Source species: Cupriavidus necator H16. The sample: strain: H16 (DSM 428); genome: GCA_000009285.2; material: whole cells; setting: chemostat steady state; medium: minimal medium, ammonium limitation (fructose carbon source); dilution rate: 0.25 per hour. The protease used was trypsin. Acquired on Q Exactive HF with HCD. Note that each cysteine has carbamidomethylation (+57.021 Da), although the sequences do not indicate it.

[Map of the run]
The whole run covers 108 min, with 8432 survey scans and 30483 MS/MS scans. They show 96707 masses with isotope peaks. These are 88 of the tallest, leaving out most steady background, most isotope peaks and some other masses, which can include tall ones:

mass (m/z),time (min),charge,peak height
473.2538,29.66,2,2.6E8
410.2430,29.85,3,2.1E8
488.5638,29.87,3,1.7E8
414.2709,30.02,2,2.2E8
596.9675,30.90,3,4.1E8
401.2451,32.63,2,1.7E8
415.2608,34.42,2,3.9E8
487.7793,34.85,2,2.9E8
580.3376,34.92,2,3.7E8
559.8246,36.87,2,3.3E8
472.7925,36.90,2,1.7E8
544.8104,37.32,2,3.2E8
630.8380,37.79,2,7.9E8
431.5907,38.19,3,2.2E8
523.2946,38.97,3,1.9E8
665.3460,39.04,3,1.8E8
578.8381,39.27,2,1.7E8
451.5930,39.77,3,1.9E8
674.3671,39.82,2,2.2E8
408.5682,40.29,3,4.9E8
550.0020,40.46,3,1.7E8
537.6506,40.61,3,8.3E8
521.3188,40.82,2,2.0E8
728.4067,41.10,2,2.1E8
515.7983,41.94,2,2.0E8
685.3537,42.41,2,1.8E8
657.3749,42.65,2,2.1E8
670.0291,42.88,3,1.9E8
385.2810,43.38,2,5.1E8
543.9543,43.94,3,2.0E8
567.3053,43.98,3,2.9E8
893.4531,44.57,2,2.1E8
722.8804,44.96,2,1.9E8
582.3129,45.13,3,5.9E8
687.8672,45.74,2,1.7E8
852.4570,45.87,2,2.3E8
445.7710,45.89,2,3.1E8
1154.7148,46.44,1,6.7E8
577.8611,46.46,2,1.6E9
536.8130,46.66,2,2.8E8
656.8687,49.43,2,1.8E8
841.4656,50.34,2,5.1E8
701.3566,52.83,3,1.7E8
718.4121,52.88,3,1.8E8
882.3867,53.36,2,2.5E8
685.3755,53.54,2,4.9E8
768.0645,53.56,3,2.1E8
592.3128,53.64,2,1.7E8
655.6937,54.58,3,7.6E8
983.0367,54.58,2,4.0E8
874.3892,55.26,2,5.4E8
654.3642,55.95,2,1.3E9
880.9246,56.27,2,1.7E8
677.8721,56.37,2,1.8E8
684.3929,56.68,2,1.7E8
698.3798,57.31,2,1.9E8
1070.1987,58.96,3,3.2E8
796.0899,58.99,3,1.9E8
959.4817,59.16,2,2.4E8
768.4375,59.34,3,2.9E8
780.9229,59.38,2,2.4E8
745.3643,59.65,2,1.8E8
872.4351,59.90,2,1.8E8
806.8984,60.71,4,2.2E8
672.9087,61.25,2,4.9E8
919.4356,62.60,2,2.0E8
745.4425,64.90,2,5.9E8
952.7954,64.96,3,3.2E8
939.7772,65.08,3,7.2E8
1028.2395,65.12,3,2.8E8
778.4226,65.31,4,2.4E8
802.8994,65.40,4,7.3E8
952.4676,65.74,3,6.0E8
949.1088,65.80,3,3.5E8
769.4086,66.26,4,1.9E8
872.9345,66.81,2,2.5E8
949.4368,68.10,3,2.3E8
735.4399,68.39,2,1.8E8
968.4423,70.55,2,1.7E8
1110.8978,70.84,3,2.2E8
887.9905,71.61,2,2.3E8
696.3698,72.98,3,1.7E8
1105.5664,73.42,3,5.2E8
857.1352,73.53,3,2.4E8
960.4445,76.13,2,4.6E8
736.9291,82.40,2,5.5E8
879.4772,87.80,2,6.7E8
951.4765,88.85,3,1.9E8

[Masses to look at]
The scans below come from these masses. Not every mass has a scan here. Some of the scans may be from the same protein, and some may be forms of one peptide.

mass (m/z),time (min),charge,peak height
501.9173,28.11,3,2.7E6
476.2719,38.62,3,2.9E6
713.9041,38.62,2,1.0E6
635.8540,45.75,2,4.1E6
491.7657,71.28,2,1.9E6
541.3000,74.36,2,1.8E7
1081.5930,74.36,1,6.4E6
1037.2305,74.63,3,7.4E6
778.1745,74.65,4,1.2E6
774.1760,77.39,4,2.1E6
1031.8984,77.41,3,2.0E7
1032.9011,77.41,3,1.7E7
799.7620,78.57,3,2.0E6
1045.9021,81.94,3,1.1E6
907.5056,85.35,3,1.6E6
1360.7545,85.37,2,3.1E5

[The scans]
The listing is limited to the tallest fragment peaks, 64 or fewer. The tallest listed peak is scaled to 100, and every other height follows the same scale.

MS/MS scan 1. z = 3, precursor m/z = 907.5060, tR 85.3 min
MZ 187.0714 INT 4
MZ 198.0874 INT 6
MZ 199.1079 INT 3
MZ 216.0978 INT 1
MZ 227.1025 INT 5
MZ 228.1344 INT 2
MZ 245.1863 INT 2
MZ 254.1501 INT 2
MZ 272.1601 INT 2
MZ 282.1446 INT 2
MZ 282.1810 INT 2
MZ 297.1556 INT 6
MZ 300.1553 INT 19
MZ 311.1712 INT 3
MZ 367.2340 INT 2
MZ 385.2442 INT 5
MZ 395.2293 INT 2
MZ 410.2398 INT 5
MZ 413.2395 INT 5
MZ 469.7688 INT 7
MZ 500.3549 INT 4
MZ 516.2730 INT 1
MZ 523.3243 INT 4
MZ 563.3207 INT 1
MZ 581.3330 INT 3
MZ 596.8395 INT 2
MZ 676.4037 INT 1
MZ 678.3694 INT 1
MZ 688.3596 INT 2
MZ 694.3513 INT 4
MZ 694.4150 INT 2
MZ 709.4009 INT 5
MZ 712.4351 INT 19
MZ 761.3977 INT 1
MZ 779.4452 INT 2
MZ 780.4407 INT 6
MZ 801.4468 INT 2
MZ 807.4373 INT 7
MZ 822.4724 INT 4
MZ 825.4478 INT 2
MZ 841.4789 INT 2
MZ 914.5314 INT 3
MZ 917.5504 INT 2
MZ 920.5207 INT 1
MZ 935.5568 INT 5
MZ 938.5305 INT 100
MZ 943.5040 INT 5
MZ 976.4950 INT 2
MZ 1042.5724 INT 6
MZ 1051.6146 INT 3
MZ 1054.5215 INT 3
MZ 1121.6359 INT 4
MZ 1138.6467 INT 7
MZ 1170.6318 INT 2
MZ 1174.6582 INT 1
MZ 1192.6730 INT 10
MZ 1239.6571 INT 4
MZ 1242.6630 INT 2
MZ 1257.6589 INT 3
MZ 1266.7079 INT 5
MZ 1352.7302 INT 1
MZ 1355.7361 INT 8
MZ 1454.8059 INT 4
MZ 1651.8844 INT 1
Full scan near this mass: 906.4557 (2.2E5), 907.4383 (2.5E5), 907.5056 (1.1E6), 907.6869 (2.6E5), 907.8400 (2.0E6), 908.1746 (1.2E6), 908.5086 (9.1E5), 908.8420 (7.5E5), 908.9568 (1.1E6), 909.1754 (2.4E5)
Likeliest peptide: EGLLPALQLWAYVQSIPEPDRVII
Est. probability: 99%
From: Amino acid aldolase or racemase (H16_B1211, Q0K1X3)
Peak labels: {"b2": 187.0714, "internal-QS-H2O": 198.0874, "internal-PE-CO": 199.1079, "internal-QS": 216.0978, "internal-PE": 227.1025, "internal-VQ": 228.1344, "y2": 245.1863, "a3": 272.1601, "b3-H2O": 282.1446, "internal-LPA": 282.1810, "b3": 300.1553, "a4": 385.2442, "b4-H2O": 395.2293, "internal-PALQ": 410.2398, "b4": 413.2395, "y8²⁺": 469.7688, "y4": 500.3549, "internal-PALQL": 523.3243, "b6-H2O": 563.3207, "b6": 581.3330, "b7-H2O": 676.4037, "internal-PEPDRV": 694.3513, "b7": 694.4150, "internal-PALQLW": 709.4009, "y6": 712.4351, "b8": 822.4724, "y7": 841.4789, "b9-H2O": 917.5504, "y8-H2O": 920.5207, "b9": 935.5568, "y8": 938.5305, "y9": 1051.6146, "b10": 1121.6359, "y10": 1138.6467, "b11-H2O": 1174.6582, "b11": 1192.6730, "y11": 1266.7079, "b12": 1355.7361, "b13": 1454.8059, "b15-H2O": 1651.8844}

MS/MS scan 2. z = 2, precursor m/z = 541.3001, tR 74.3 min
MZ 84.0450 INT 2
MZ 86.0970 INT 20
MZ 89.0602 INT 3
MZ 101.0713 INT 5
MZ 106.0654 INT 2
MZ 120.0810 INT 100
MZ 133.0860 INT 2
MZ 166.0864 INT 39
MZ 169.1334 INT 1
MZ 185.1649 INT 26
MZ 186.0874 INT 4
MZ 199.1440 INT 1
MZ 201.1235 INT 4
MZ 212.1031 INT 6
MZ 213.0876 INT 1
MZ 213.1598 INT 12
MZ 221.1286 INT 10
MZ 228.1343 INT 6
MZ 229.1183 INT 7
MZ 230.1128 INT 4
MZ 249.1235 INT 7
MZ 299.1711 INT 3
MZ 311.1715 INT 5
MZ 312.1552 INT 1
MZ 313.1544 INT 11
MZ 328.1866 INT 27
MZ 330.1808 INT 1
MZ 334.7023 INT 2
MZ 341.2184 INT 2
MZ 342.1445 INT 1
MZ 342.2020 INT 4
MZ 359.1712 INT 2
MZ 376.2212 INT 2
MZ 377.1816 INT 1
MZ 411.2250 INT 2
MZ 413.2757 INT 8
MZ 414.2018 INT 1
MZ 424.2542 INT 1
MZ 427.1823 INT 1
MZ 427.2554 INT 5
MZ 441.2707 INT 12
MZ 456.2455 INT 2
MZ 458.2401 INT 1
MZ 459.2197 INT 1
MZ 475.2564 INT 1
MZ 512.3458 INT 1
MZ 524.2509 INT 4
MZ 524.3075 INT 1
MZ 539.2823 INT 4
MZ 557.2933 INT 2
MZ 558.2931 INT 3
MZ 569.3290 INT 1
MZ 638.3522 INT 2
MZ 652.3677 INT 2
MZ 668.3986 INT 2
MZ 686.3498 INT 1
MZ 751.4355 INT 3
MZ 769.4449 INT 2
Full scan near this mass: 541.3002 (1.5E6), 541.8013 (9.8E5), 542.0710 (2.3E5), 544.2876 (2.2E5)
Likeliest peptide: VIDIVQTFF
Est. probability: 99%
From: Amino acid aldolase or racemase (H16_B1211, Q0K1X3)
Peak labels: {"Q-NH3 immonium": 84.0450, "L/I immonium": 86.0970, "Q immonium": 101.0713, "F immonium": 120.0810, "y1": 166.0864, "a2": 185.1649, "internal-ID-CO": 201.1235, "internal-QT-H2O": 212.1031, "b2": 213.1598, "internal-TF-CO": 221.1286, "internal-VQ": 228.1343, "internal-ID": 229.1183, "internal-QT": 230.1128, "internal-TF": 249.1235, "y2": 313.1544, "b3": 328.1866, "internal-IVQ": 341.2184, "internal-IDI": 342.2020, "internal-QTF-H2O": 359.1712, "internal-QTF": 377.1816, "a4": 413.2757, "y3": 414.2018, "b4": 441.2707, "internal-DIVQ": 456.2455, "y4-H2O": 524.2509, "b6": 668.3986, "b7-H2O": 751.4355, "b7": 769.4449}

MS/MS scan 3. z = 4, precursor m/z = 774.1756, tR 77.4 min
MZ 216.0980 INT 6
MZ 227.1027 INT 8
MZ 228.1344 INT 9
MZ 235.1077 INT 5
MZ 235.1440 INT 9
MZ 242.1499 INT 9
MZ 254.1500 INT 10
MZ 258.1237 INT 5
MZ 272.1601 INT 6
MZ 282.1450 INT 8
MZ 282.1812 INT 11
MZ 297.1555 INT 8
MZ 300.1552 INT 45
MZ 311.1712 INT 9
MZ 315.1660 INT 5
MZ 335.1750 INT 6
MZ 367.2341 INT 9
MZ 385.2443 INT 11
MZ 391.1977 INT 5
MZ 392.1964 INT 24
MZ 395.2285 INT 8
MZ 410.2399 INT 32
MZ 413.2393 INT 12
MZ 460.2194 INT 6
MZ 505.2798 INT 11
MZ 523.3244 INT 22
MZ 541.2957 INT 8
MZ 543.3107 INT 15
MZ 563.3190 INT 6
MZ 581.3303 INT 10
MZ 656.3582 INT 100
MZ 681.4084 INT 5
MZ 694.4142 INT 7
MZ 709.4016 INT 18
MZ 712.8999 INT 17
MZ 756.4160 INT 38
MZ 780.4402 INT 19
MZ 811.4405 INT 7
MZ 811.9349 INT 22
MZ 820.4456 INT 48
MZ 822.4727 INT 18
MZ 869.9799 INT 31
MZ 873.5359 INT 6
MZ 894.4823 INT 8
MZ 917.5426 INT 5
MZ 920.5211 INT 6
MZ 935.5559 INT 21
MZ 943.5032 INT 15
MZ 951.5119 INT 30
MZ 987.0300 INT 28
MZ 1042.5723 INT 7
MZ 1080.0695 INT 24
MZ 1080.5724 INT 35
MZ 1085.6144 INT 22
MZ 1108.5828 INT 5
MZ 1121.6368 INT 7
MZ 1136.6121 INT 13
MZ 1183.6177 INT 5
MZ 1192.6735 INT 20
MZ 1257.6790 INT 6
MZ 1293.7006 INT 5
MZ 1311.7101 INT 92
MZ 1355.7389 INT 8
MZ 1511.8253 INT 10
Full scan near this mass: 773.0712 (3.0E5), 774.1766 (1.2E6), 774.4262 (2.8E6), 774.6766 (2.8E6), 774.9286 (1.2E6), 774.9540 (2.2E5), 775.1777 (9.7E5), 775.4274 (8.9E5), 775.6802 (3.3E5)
Compared with scan 1, this peptide measures about 373.18 Da heavier. Shared peaks include that scan's b4, b6, b7, b8, b9, b10, b11 and b12. Moved by the same mass, divided by the ion's charge: scan 1's y4 to 873.5359 (y8 here), y6 to 1085.6144 (y10 here), y8 to 1311.7101 (y12 here), y8²⁺ to 656.3582 (y12²⁺ here), y10 to 1511.8253 (y14 here).
Likeliest peptide: EGLLPALQLWAYVQSIPEPDRVIIGMGK
Est. probability: 99%
From: Amino acid aldolase or racemase (H16_B1211, Q0K1X3)
Peak labels: {"internal-QS": 216.0980, "internal-PE": 227.1027, "internal-VQ": 228.1344, "internal-AY": 235.1077, "internal-LQ": 242.1499, "internal-WA": 258.1237, "a3": 272.1601, "b3-H2O": 282.1450, "internal-LPA": 282.1812, "internal-VQS-H2O": 297.1555, "b3": 300.1552, "internal-VQS": 315.1660, "y3": 335.1750, "a4": 385.2443, "internal-YVQ": 391.1977, "y4": 392.1964, "b4-H2O": 395.2285, "internal-PALQ": 410.2399, "b4": 413.2393, "y5": 505.2798, "internal-PALQL": 523.3244, "y10²⁺": 543.3107, "b6-H2O": 563.3190, "b6": 581.3303, "y12²⁺": 656.3582, "b7": 694.4142, "internal-PALQLW": 709.4016, "y13²⁺": 712.8999, "y14²⁺": 756.4160, "y15-H2O²⁺": 811.4405, "y15-NH3²⁺": 811.9349, "y15²⁺": 820.4456, "b8": 822.4727, "y16²⁺": 869.9799, "y8": 873.5359, "y24³⁺": 894.4823, "b9-H2O": 917.5426, "b9": 935.5559, "y17²⁺": 951.5119, "y18²⁺": 987.0300, "y19²⁺": 1080.0695, "y19²⁺+i": 1080.5724, "y10": 1085.6144, "b10": 1121.6368, "y20²⁺": 1136.6121, "b11": 1192.6735, "y12-H2O": 1293.7006, "y12": 1311.7101, "b12": 1355.7389, "y14": 1511.8253}

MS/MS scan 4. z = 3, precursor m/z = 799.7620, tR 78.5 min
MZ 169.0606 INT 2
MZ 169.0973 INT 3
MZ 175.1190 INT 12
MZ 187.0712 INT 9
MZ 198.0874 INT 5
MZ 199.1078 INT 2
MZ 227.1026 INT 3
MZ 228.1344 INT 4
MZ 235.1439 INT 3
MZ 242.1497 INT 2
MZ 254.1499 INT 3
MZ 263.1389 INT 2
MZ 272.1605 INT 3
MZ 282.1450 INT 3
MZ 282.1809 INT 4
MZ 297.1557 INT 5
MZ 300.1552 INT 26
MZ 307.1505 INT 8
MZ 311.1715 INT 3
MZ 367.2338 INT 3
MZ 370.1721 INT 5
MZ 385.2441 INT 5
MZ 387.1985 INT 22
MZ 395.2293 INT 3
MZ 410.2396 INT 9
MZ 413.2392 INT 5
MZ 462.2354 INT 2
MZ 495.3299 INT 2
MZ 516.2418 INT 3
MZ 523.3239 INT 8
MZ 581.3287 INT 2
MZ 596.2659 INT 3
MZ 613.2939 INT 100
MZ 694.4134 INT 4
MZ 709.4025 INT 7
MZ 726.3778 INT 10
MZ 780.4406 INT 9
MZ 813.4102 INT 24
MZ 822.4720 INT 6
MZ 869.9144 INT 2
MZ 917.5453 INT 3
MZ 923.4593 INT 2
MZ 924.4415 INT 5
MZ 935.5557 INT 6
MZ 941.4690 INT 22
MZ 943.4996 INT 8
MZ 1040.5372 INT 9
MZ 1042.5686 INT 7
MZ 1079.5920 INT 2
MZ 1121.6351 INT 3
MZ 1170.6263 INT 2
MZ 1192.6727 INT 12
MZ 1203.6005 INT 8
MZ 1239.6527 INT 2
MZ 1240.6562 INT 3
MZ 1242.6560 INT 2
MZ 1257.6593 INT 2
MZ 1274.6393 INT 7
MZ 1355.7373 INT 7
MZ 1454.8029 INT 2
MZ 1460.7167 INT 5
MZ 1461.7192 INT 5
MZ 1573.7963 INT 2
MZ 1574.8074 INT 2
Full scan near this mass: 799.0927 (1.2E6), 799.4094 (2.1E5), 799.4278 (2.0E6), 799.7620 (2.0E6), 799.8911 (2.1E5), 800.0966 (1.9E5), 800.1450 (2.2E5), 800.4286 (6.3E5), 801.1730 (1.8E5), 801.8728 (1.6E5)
Likeliest peptide: EGLLPALQLWAYVQSIPEPDR selected as M+2
Est. probability: 99%
From: Amino acid aldolase or racemase (H16_B1211, Q0K1X3)
Peak labels: {"b2-H2O": 169.0606, "internal-PA": 169.0973, "y1": 175.1190, "b2": 187.0712, "internal-PE-CO": 199.1078, "internal-PE": 227.1026, "internal-VQ": 228.1344, "internal-YV-CO": 235.1439, "internal-LQ": 242.1497, "internal-YV": 263.1389, "a3": 272.1605, "b3-H2O": 282.1450, "internal-LPA": 282.1809, "b3": 300.1552, "y5²⁺": 307.1505, "y3-NH3": 370.1721, "a4": 385.2441, "y3": 387.1985, "b4-H2O": 395.2293, "internal-PALQ": 410.2396, "b4": 413.2392, "y8-H2O²⁺": 462.2354, "y4": 516.2418, "internal-PALQL": 523.3239, "b6": 581.3287, "y5-NH3": 596.2659, "y5": 613.2939, "b7": 694.4134, "internal-PALQLW": 709.4025, "y6": 726.3778, "y7": 813.4102, "b8": 822.4720, "b9-H2O": 917.5453, "y8-H2O": 923.4593, "y8-NH3": 924.4415, "b9": 935.5557, "y8": 941.4690, "y16²⁺": 943.4996, "y9": 1040.5372, "b10": 1121.6351, "b11": 1192.6727, "y10": 1203.6005, "y11": 1274.6393, "b12": 1355.7373, "b13": 1454.8029, "y12": 1460.7167, "y12+i": 1461.7192, "y13": 1573.7963, "y13+i": 1574.8074}

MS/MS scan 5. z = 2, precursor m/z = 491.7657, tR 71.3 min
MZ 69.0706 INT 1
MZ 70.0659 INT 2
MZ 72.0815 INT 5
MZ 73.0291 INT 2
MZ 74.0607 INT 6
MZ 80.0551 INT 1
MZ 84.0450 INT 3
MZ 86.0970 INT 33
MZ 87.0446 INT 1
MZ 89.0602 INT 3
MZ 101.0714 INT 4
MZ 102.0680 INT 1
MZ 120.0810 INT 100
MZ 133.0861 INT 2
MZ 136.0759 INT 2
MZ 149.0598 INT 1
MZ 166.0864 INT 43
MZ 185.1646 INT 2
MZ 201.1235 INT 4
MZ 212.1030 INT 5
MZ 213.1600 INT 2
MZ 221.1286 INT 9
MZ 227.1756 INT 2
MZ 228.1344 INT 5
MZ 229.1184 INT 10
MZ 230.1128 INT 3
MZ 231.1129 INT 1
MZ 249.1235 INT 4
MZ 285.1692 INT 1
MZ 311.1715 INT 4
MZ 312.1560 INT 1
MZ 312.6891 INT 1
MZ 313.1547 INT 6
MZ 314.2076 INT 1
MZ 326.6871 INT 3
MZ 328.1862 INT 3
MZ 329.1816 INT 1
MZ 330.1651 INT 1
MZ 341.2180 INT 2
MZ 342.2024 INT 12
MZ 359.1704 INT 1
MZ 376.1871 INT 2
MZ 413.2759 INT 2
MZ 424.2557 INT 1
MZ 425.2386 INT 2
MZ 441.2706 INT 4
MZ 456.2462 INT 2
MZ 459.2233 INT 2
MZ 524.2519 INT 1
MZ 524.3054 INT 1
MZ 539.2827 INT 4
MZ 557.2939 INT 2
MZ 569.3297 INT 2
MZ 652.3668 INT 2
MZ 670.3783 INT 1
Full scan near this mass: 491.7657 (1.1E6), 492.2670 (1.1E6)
Relative to scan 2, the neutral mass is about 99.07 Da lighter. The peaks in common include that scan's y1 and y2. Moved by the same mass: scan 2's b3 to 229.1184 (b2 here), b4 to 342.2024 (b3 here), b6 to 569.3297 (b5 here), b7 to 670.3783 (b6 here).
Likeliest peptide: IDIVQTFF
Est. probability: 99%
From: Amino acid aldolase or racemase (H16_B1211, Q0K1X3)
Peak labels: {"V immonium": 72.0815, "T immonium": 74.0607, "Q-NH3 immonium": 84.0450, "L/I immonium": 86.0970, "Q immonium": 101.0714, "F immonium": 120.0810, "y1": 166.0864, "internal-IV-CO": 185.1646, "a2": 201.1235, "internal-QT-H2O": 212.1030, "internal-IV": 213.1600, "internal-TF-CO": 221.1286, "internal-VQ": 228.1344, "b2": 229.1184, "internal-QT": 230.1128, "internal-TF-H2O": 231.1129, "internal-TF": 249.1235, "internal-VQT-H2O": 311.1715, "y2": 313.1547, "a3": 314.2076, "internal-DIV": 328.1862, "internal-VQT": 329.1816, "internal-IVQ": 341.2180, "b3": 342.2024, "a4": 413.2759, "b4": 441.2706, "internal-DIVQ": 456.2462, "y4-H2O": 524.2519, "b5": 569.3297, "b6-H2O": 652.3668, "b6": 670.3783}

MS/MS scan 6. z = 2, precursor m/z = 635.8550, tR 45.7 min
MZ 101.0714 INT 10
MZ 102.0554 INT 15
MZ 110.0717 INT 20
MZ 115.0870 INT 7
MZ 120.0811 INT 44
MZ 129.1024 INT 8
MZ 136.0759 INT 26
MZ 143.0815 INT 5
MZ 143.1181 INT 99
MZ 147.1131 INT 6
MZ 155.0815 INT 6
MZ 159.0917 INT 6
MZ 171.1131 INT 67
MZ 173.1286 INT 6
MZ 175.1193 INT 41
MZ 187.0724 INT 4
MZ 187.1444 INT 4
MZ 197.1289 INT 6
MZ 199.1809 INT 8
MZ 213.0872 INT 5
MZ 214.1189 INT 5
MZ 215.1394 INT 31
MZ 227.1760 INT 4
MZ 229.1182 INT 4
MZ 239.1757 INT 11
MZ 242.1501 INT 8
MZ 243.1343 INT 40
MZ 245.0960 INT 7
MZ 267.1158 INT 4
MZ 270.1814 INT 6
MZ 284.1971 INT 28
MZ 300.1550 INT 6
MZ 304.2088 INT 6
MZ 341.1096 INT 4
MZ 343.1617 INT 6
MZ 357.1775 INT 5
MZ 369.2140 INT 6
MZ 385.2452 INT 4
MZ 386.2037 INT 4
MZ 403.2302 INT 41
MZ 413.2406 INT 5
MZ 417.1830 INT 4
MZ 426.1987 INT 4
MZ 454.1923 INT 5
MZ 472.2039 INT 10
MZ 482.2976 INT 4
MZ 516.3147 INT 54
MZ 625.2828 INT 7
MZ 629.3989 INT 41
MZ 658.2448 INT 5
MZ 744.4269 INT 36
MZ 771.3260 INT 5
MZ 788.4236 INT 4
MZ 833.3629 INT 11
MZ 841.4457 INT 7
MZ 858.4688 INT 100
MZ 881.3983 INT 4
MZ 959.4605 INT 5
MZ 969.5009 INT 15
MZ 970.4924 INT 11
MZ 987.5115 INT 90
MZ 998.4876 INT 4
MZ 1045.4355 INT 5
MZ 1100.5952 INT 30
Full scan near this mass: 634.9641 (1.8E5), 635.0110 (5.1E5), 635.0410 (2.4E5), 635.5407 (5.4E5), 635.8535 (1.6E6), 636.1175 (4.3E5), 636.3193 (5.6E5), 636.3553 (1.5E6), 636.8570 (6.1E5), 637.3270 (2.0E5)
Likeliest peptide: GLLENDIIVER
Est. probability: 99%
From: FAD assembly factor SdhE (H16_A2628, Q0K8G1)
Peak labels: {"E immonium": 102.0554, "a2": 143.1181, "b2": 171.1131, "y1": 175.1193, "internal-LL-CO": 199.1809, "internal-LE-CO": 215.1394, "internal-LL": 227.1760, "internal-DI": 229.1182, "internal-LE": 243.1343, "b3": 284.1971, "internal-NDI": 343.1617, "internal-LEN": 357.1775, "a4": 385.2452, "y3-NH3": 386.2037, "y3": 403.2302, "b4": 413.2406, "internal-LEND": 472.2039, "y4": 516.3147, "b6-NH3": 625.2828, "y5": 629.3989, "y6": 744.4269, "y7-NH3": 841.4457, "y7": 858.4688, "y8-H2O": 969.5009, "y8-NH3": 970.4924, "y8": 987.5115, "y9": 1100.5952}

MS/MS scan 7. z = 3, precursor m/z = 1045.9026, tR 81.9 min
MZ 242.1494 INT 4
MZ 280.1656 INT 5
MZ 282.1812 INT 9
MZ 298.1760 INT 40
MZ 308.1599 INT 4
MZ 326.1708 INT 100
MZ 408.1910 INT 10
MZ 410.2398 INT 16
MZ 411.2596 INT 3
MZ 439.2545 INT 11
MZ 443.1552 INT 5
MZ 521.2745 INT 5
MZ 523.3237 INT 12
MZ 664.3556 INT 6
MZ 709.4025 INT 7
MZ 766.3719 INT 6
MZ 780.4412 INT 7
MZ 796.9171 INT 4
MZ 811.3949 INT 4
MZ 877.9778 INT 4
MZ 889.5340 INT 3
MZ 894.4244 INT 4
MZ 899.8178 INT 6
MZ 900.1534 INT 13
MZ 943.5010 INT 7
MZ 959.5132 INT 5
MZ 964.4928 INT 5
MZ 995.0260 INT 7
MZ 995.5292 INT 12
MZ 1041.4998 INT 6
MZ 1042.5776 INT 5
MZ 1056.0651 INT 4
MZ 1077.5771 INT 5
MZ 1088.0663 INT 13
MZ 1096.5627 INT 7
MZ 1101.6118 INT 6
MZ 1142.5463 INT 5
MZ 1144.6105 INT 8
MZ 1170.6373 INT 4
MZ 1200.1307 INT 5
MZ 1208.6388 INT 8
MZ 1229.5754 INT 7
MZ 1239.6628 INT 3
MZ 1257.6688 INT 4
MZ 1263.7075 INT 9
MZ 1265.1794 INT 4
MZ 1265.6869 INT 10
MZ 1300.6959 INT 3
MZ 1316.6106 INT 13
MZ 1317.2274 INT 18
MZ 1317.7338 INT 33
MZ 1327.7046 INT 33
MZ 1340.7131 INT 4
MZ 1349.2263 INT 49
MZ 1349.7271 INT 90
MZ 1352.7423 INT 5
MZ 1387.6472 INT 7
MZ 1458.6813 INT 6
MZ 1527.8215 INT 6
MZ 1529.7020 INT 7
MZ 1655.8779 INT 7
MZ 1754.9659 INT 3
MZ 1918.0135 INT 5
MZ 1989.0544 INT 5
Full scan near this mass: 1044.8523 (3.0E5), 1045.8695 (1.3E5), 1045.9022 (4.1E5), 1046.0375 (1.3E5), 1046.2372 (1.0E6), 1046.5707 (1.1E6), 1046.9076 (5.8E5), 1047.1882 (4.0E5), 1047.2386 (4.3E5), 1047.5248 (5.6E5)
Likeliest peptide: (+26)-EGLLPALQLWAYVQSIPEPDRVIIGM(ox)GK
Est. probability: 80%
From: Amino acid aldolase or racemase (H16_B1211, Q0K1X3), if the peptide is right
Peak labels: {"internal-LQ": 242.1494, "internal-LPA": 282.1812, "a3": 298.1760, "b3-H2O": 308.1599, "b3": 326.1708, "y4": 408.1910, "internal-PALQ": 410.2398, "a4": 411.2596, "b4": 439.2545, "y5": 521.2745, "internal-PALQL": 523.3237, "y12²⁺": 664.3556, "internal-PALQLW": 709.4025, "y16²⁺": 877.9778, "y8": 889.5340, "y17²⁺": 959.5132, "y18²⁺": 995.0260, "y18²⁺+i": 995.5292, "y19-CH4SO²⁺": 1056.0651, "y19²⁺": 1088.0663, "y10": 1101.6118, "y20²⁺": 1144.6105, "y21-NH3²⁺": 1200.1307, "y21²⁺": 1208.6388, "y12-CH4SO": 1263.7075, "y22²⁺": 1265.1794, "y22²⁺+i": 1265.6869, "y23²⁺": 1300.6959, "y24-CH4SO²⁺": 1317.2274, "y24-CH4SO²⁺+i": 1317.7338, "y12": 1327.7046, "y24-NH3²⁺": 1340.7131, "y24²⁺": 1349.2263, "y24²⁺+i": 1349.7271, "y14": 1527.8215, "y15": 1655.8779, "y17": 1918.0135, "y18": 1989.0544}

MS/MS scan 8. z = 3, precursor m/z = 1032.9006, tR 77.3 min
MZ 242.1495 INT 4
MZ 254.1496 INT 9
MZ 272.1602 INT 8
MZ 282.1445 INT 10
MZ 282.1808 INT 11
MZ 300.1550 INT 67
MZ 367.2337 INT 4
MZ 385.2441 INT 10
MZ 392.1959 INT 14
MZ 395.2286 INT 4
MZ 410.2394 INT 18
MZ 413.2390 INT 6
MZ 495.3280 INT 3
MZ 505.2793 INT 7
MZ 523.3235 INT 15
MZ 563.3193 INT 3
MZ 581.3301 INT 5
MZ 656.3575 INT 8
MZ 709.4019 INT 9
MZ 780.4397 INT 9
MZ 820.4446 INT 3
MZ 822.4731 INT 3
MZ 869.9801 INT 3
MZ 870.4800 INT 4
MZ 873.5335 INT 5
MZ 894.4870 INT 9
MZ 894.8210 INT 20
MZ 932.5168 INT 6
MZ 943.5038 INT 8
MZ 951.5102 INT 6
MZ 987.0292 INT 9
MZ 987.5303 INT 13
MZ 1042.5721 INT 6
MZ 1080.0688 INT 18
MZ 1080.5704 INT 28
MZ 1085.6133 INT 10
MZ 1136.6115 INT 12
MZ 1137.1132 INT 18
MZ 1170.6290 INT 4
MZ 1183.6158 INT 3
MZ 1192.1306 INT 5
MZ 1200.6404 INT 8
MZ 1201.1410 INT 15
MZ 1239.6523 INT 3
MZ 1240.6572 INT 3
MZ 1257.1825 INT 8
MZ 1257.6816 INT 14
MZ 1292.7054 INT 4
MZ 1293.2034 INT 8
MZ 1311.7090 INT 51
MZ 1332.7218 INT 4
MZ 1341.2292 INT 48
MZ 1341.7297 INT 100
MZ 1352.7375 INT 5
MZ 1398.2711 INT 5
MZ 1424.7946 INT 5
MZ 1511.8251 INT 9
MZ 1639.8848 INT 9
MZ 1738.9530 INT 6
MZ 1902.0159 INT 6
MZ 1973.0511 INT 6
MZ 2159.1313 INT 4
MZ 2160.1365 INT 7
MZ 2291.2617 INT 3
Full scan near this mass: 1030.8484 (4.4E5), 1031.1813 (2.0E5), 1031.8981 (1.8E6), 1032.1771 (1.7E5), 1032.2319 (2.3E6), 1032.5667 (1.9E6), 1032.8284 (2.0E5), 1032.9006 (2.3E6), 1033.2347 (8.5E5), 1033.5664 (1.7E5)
Likeliest peptide: EGLLPALQLWAYVQSIPEPDRVIIGMGK selected as M+3
Est. probability: 99%
From: Amino acid aldolase or racemase (H16_B1211, Q0K1X3)
Peak labels: {"internal-LQ": 242.1495, "a3": 272.1602, "b3-H2O": 282.1445, "internal-LPA": 282.1808, "b3": 300.1550, "a4": 385.2441, "y4": 392.1959, "b4-H2O": 395.2286, "internal-PALQ": 410.2394, "b4": 413.2390, "y5": 505.2793, "internal-PALQL": 523.3235, "b6-H2O": 563.3193, "b6": 581.3301, "y12²⁺": 656.3575, "internal-PALQLW": 709.4019, "y15²⁺": 820.4446, "b8": 822.4731, "y16²⁺": 869.9801, "y16²⁺+i": 870.4800, "y8": 873.5335, "y17²⁺": 951.5102, "y18²⁺": 987.0292, "y18²⁺+i": 987.5303, "y19²⁺": 1080.0688, "y19²⁺+i": 1080.5704, "y10": 1085.6133, "y20²⁺": 1136.6115, "y20²⁺+i": 1137.1132, "y21-NH3²⁺": 1192.1306, "y21²⁺": 1200.6404, "y21²⁺+i": 1201.1410, "y22²⁺": 1257.1825, "y22²⁺+i": 1257.6816, "y23²⁺": 1292.7054, "y23²⁺+i": 1293.2034, "y12": 1311.7090, "y24-NH3²⁺": 1332.7218, "y24²⁺": 1341.2292, "y24²⁺+i": 1341.7297, "y13": 1424.7946, "y14": 1511.8251, "y15": 1639.8848, "y16": 1738.9530, "y17": 1902.0159, "y18": 1973.0511, "y19": 2159.1313, "y19+i": 2160.1365}

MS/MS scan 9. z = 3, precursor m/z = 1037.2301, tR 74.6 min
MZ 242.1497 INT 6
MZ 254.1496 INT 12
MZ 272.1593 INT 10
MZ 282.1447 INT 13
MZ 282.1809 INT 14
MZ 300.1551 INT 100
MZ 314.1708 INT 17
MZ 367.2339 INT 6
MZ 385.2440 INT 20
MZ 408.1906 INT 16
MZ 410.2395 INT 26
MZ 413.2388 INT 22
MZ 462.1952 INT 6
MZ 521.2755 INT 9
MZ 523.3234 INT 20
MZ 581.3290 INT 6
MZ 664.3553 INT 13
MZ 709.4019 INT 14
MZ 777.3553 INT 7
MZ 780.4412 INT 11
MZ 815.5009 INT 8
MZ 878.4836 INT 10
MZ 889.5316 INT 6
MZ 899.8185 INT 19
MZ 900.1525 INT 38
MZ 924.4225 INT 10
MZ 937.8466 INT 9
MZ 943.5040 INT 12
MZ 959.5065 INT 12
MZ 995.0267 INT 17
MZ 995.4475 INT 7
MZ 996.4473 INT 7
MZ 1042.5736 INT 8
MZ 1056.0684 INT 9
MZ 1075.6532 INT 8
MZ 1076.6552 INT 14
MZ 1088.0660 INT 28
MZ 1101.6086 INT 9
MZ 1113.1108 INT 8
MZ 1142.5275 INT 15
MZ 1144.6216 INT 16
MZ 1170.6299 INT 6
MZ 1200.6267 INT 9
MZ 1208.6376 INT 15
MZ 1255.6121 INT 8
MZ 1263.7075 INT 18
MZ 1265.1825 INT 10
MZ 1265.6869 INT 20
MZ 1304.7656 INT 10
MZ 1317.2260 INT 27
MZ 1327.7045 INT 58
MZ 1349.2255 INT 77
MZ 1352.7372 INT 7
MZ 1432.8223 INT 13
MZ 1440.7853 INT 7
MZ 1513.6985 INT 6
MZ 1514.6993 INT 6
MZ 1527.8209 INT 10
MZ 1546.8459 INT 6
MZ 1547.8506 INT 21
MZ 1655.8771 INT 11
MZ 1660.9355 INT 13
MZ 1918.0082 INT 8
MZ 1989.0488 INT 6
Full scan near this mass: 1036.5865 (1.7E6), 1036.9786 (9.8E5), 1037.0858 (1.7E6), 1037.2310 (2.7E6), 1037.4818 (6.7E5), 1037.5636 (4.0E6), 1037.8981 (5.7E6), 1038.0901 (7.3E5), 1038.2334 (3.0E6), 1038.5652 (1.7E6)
Compared with scan 3, this peptide measures about 16.00 Da heavier. Recurring here: that scan's b3, b4 and b6. Moved by the same mass: that scan's y4 to 408.1906, y5 to 521.2755, y8 to 889.5316, y10 to 1101.6086, y12 to 1327.7045.
Likeliest peptide: EGLLPALQLWAYVQSIPEPDRVIIGM(ox)GK
Est. probability: 99%
From: Amino acid aldolase or racemase (H16_B1211, Q0K1X3)
Peak labels: {"internal-LQ": 242.1497, "a3": 272.1593, "b3-H2O": 282.1447, "internal-LPA": 282.1809, "b3": 300.1551, "a4": 385.2440, "y4": 408.1906, "internal-PALQ": 410.2395, "b4": 413.2388, "y5": 521.2755, "internal-PALQL": 523.3234, "b6": 581.3290, "y12²⁺": 664.3553, "internal-PALQLW": 709.4019, "y8": 889.5316, "y17²⁺": 959.5065, "y18²⁺": 995.0267, "y19-CH4SO²⁺": 1056.0684, "y19²⁺": 1088.0660, "y10": 1101.6086, "y21²⁺": 1208.6376, "y12-CH4SO": 1263.7075, "y22²⁺": 1265.1825, "y22²⁺+i": 1265.6869, "y24-CH4SO²⁺": 1317.2260, "y12": 1327.7045, "y24²⁺": 1349.2255, "y13": 1440.7853, "y14": 1527.8209, "y15": 1655.8771, "y17": 1918.0082, "y18": 1989.0488}
Probably mixed in: LAEVIDGADIFLGLSAAGVLK, 2+, precursor 1036.59. Ions: b3 314.1708, y9 815.5009, y11 1075.6532, y16 1546.8459

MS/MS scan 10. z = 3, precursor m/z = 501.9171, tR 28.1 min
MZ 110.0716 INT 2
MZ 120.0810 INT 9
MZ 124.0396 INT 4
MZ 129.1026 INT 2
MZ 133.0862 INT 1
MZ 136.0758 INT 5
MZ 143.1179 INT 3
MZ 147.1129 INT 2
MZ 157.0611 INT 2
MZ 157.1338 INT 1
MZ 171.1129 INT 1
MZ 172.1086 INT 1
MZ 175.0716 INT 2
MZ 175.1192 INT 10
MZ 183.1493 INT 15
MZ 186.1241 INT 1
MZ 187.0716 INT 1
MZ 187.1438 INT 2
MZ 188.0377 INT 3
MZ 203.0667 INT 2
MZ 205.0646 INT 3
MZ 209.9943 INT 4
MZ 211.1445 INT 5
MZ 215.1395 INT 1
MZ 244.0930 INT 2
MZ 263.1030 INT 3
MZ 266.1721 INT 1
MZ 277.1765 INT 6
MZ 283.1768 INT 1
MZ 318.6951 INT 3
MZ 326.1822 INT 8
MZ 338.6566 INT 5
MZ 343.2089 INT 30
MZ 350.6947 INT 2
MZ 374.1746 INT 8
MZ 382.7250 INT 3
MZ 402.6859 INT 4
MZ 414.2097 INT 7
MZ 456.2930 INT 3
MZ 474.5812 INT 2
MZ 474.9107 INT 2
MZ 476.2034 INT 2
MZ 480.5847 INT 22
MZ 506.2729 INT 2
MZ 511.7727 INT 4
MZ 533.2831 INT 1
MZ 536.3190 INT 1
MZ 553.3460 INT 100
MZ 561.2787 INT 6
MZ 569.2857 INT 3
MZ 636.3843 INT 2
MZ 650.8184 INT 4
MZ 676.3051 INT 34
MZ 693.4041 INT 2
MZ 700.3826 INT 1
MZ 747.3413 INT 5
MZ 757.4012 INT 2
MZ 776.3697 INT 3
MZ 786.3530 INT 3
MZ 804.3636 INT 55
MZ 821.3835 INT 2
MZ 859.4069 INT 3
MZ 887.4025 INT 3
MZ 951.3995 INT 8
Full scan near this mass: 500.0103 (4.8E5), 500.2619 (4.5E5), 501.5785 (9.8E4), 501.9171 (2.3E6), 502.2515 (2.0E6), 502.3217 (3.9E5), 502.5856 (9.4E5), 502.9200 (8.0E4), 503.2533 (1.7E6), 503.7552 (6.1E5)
Likeliest peptide: RDAAFDAGM(ox)PIPAR
Est. probability: 99%
From: Amino acid aldolase or racemase (H16_B1211, Q0K1X3)
Peak labels: {"F immonium": 120.0810, "y3²⁺": 172.1086, "y1": 175.1192, "internal-PI-CO": 183.1493, "internal-DA": 187.0716, "internal-GM(ox)": 205.0646, "internal-PI": 211.1445, "internal-DAG": 244.0930, "internal-FD": 263.1030, "y5²⁺": 277.1765, "y6-CH4SO²⁺": 318.6951, "y3-NH3": 326.1822, "b6²⁺": 338.6566, "y3": 343.2089, "y6²⁺": 350.6947, "b7²⁺": 374.1746, "b8²⁺": 402.6859, "b4": 414.2097, "y4": 456.2930, "b9²⁺": 476.2034, "parent-CH4SO³⁺": 480.5847, "a5": 533.2831, "y5-NH3": 536.3190, "y5": 553.3460, "b5": 561.2787, "y6-CH4SO": 636.3843, "b6": 676.3051, "y7-CH4SO": 693.4041, "y6": 700.3826, "b7": 747.3413, "y7": 757.4012, "a8": 776.3697, "b8-H2O": 786.3530, "b8": 804.3636, "b9-CH4SO": 887.4025, "b9": 951.3995}

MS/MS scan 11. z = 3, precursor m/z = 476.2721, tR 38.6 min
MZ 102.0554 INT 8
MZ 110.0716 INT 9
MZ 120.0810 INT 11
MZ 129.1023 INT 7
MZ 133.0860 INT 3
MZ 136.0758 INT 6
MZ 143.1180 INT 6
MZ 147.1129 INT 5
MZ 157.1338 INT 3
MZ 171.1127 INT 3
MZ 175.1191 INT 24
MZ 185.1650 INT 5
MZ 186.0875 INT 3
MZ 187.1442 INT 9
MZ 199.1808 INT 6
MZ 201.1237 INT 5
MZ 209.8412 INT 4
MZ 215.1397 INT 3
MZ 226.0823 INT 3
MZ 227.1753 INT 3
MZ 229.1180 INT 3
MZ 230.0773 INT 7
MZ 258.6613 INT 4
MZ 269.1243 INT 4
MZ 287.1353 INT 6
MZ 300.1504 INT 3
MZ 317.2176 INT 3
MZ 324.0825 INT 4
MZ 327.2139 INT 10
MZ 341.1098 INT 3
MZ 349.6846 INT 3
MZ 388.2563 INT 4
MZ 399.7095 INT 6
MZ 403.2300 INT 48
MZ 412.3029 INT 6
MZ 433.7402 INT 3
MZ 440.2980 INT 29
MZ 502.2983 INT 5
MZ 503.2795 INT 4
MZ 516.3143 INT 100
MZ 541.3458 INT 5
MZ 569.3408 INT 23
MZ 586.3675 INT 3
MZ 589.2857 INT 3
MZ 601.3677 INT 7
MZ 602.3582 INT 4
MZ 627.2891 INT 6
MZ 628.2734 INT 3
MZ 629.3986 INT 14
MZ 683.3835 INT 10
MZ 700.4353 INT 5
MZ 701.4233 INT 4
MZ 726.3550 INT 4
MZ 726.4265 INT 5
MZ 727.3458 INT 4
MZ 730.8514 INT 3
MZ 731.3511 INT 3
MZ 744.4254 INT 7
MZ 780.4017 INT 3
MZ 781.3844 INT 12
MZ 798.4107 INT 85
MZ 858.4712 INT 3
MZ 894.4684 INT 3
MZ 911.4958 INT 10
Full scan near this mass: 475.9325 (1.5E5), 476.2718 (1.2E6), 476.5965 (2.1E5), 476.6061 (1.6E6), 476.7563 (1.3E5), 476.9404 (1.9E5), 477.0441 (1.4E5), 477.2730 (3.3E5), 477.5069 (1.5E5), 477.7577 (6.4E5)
Compared with scan 6, this peptide measures about 156.10 Da heavier. The peaks in common include that scan's y1, y3, y4, y5, y6 and y7. Shifted by that mass: that scan's b2 to 327.2139 (b3 here), b3 to 440.2980 (b4 here), b4 to 569.3408 (b5 here).
Likeliest peptide: RGLLENDIIVER
Est. probability: 99%
From: FAD assembly factor SdhE (H16_A2628, Q0K8G1)
Peak labels: {"E immonium": 102.0554, "internal-GL-CO": 143.1180, "internal-GL": 171.1127, "y1": 175.1191, "internal-LL-CO": 199.1808, "internal-DI-CO": 201.1237, "internal-LL": 227.1753, "internal-DI": 229.1180, "internal-ND": 230.0773, "y4²⁺": 258.6613, "y2-NH3": 287.1353, "b3": 327.2139, "b7²⁺": 399.7095, "y3": 403.2300, "a4": 412.3029, "b4": 440.2980, "y4": 516.3143, "a5": 541.3458, "b5": 569.3408, "y5": 629.3986, "b6": 683.3835, "y6": 744.4254, "b7-H2O": 780.4017, "b7-NH3": 781.3844, "b7": 798.4107, "y7": 858.4712, "b8-NH3": 894.4684, "b8": 911.4958}

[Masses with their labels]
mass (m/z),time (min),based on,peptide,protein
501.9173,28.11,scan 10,RDAAFDAGM(ox)PIPAR,Amino acid aldolase or racemase (Q0K1X3)
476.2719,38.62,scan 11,RGLLENDIIVER,FAD assembly factor SdhE (Q0K8G1)
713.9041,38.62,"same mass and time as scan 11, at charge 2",RGLLENDIIVER,FAD assembly factor SdhE (Q0K8G1)
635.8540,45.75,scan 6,GLLENDIIVER,FAD assembly factor SdhE (Q0K8G1)
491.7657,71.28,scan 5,IDIVQTFF,Amino acid aldolase or racemase (Q0K1X3)
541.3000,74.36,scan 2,VIDIVQTFF,Amino acid aldolase or racemase (Q0K1X3)
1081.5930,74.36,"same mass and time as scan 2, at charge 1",VIDIVQTFF,Amino acid aldolase or racemase (Q0K1X3)
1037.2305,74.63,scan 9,EGLLPALQLWAYVQSIPEPDRVIIGM(ox)GK,Amino acid aldolase or racemase (Q0K1X3)
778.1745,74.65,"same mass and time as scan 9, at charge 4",EGLLPALQLWAYVQSIPEPDRVIIGM(ox)GK,Amino acid aldolase or racemase (Q0K1X3)
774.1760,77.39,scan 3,EGLLPALQLWAYVQSIPEPDRVIIGMGK,Amino acid aldolase or racemase (Q0K1X3)
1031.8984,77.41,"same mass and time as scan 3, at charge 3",EGLLPALQLWAYVQSIPEPDRVIIGMGK,Amino acid aldolase or racemase (Q0K1X3)
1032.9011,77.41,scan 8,EGLLPALQLWAYVQSIPEPDRVIIGMGK selected as M+3,Amino acid aldolase or racemase (Q0K1X3)
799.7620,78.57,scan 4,EGLLPALQLWAYVQSIPEPDR selected as M+2,Amino acid aldolase or racemase (Q0K1X3)
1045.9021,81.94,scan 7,(+26)-EGLLPALQLWAYVQSIPEPDRVIIGM(ox)GK (uncertain),"Amino acid aldolase or racemase (Q0K1X3), if the peptide is right"
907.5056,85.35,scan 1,EGLLPALQLWAYVQSIPEPDRVII,Amino acid aldolase or racemase (Q0K1X3)
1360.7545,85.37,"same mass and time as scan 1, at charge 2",EGLLPALQLWAYVQSIPEPDRVII,Amino acid aldolase or racemase (Q0K1X3)

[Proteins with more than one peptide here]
- Scans 1, 2, 3, 4, 5, 8, 9 and 10: 6 peptides of Amino acid aldolase or racemase (H16_B1211, Q0K1X3). These scans cover residues 305-346 and 414-422 of its 422 residues. Scan 7 may belong here too.
- Scans 6 and 11: 2 peptides of FAD assembly factor SdhE (H16_A2628, Q0K8G1). These scans cover residues 27-38 of its 95 residues.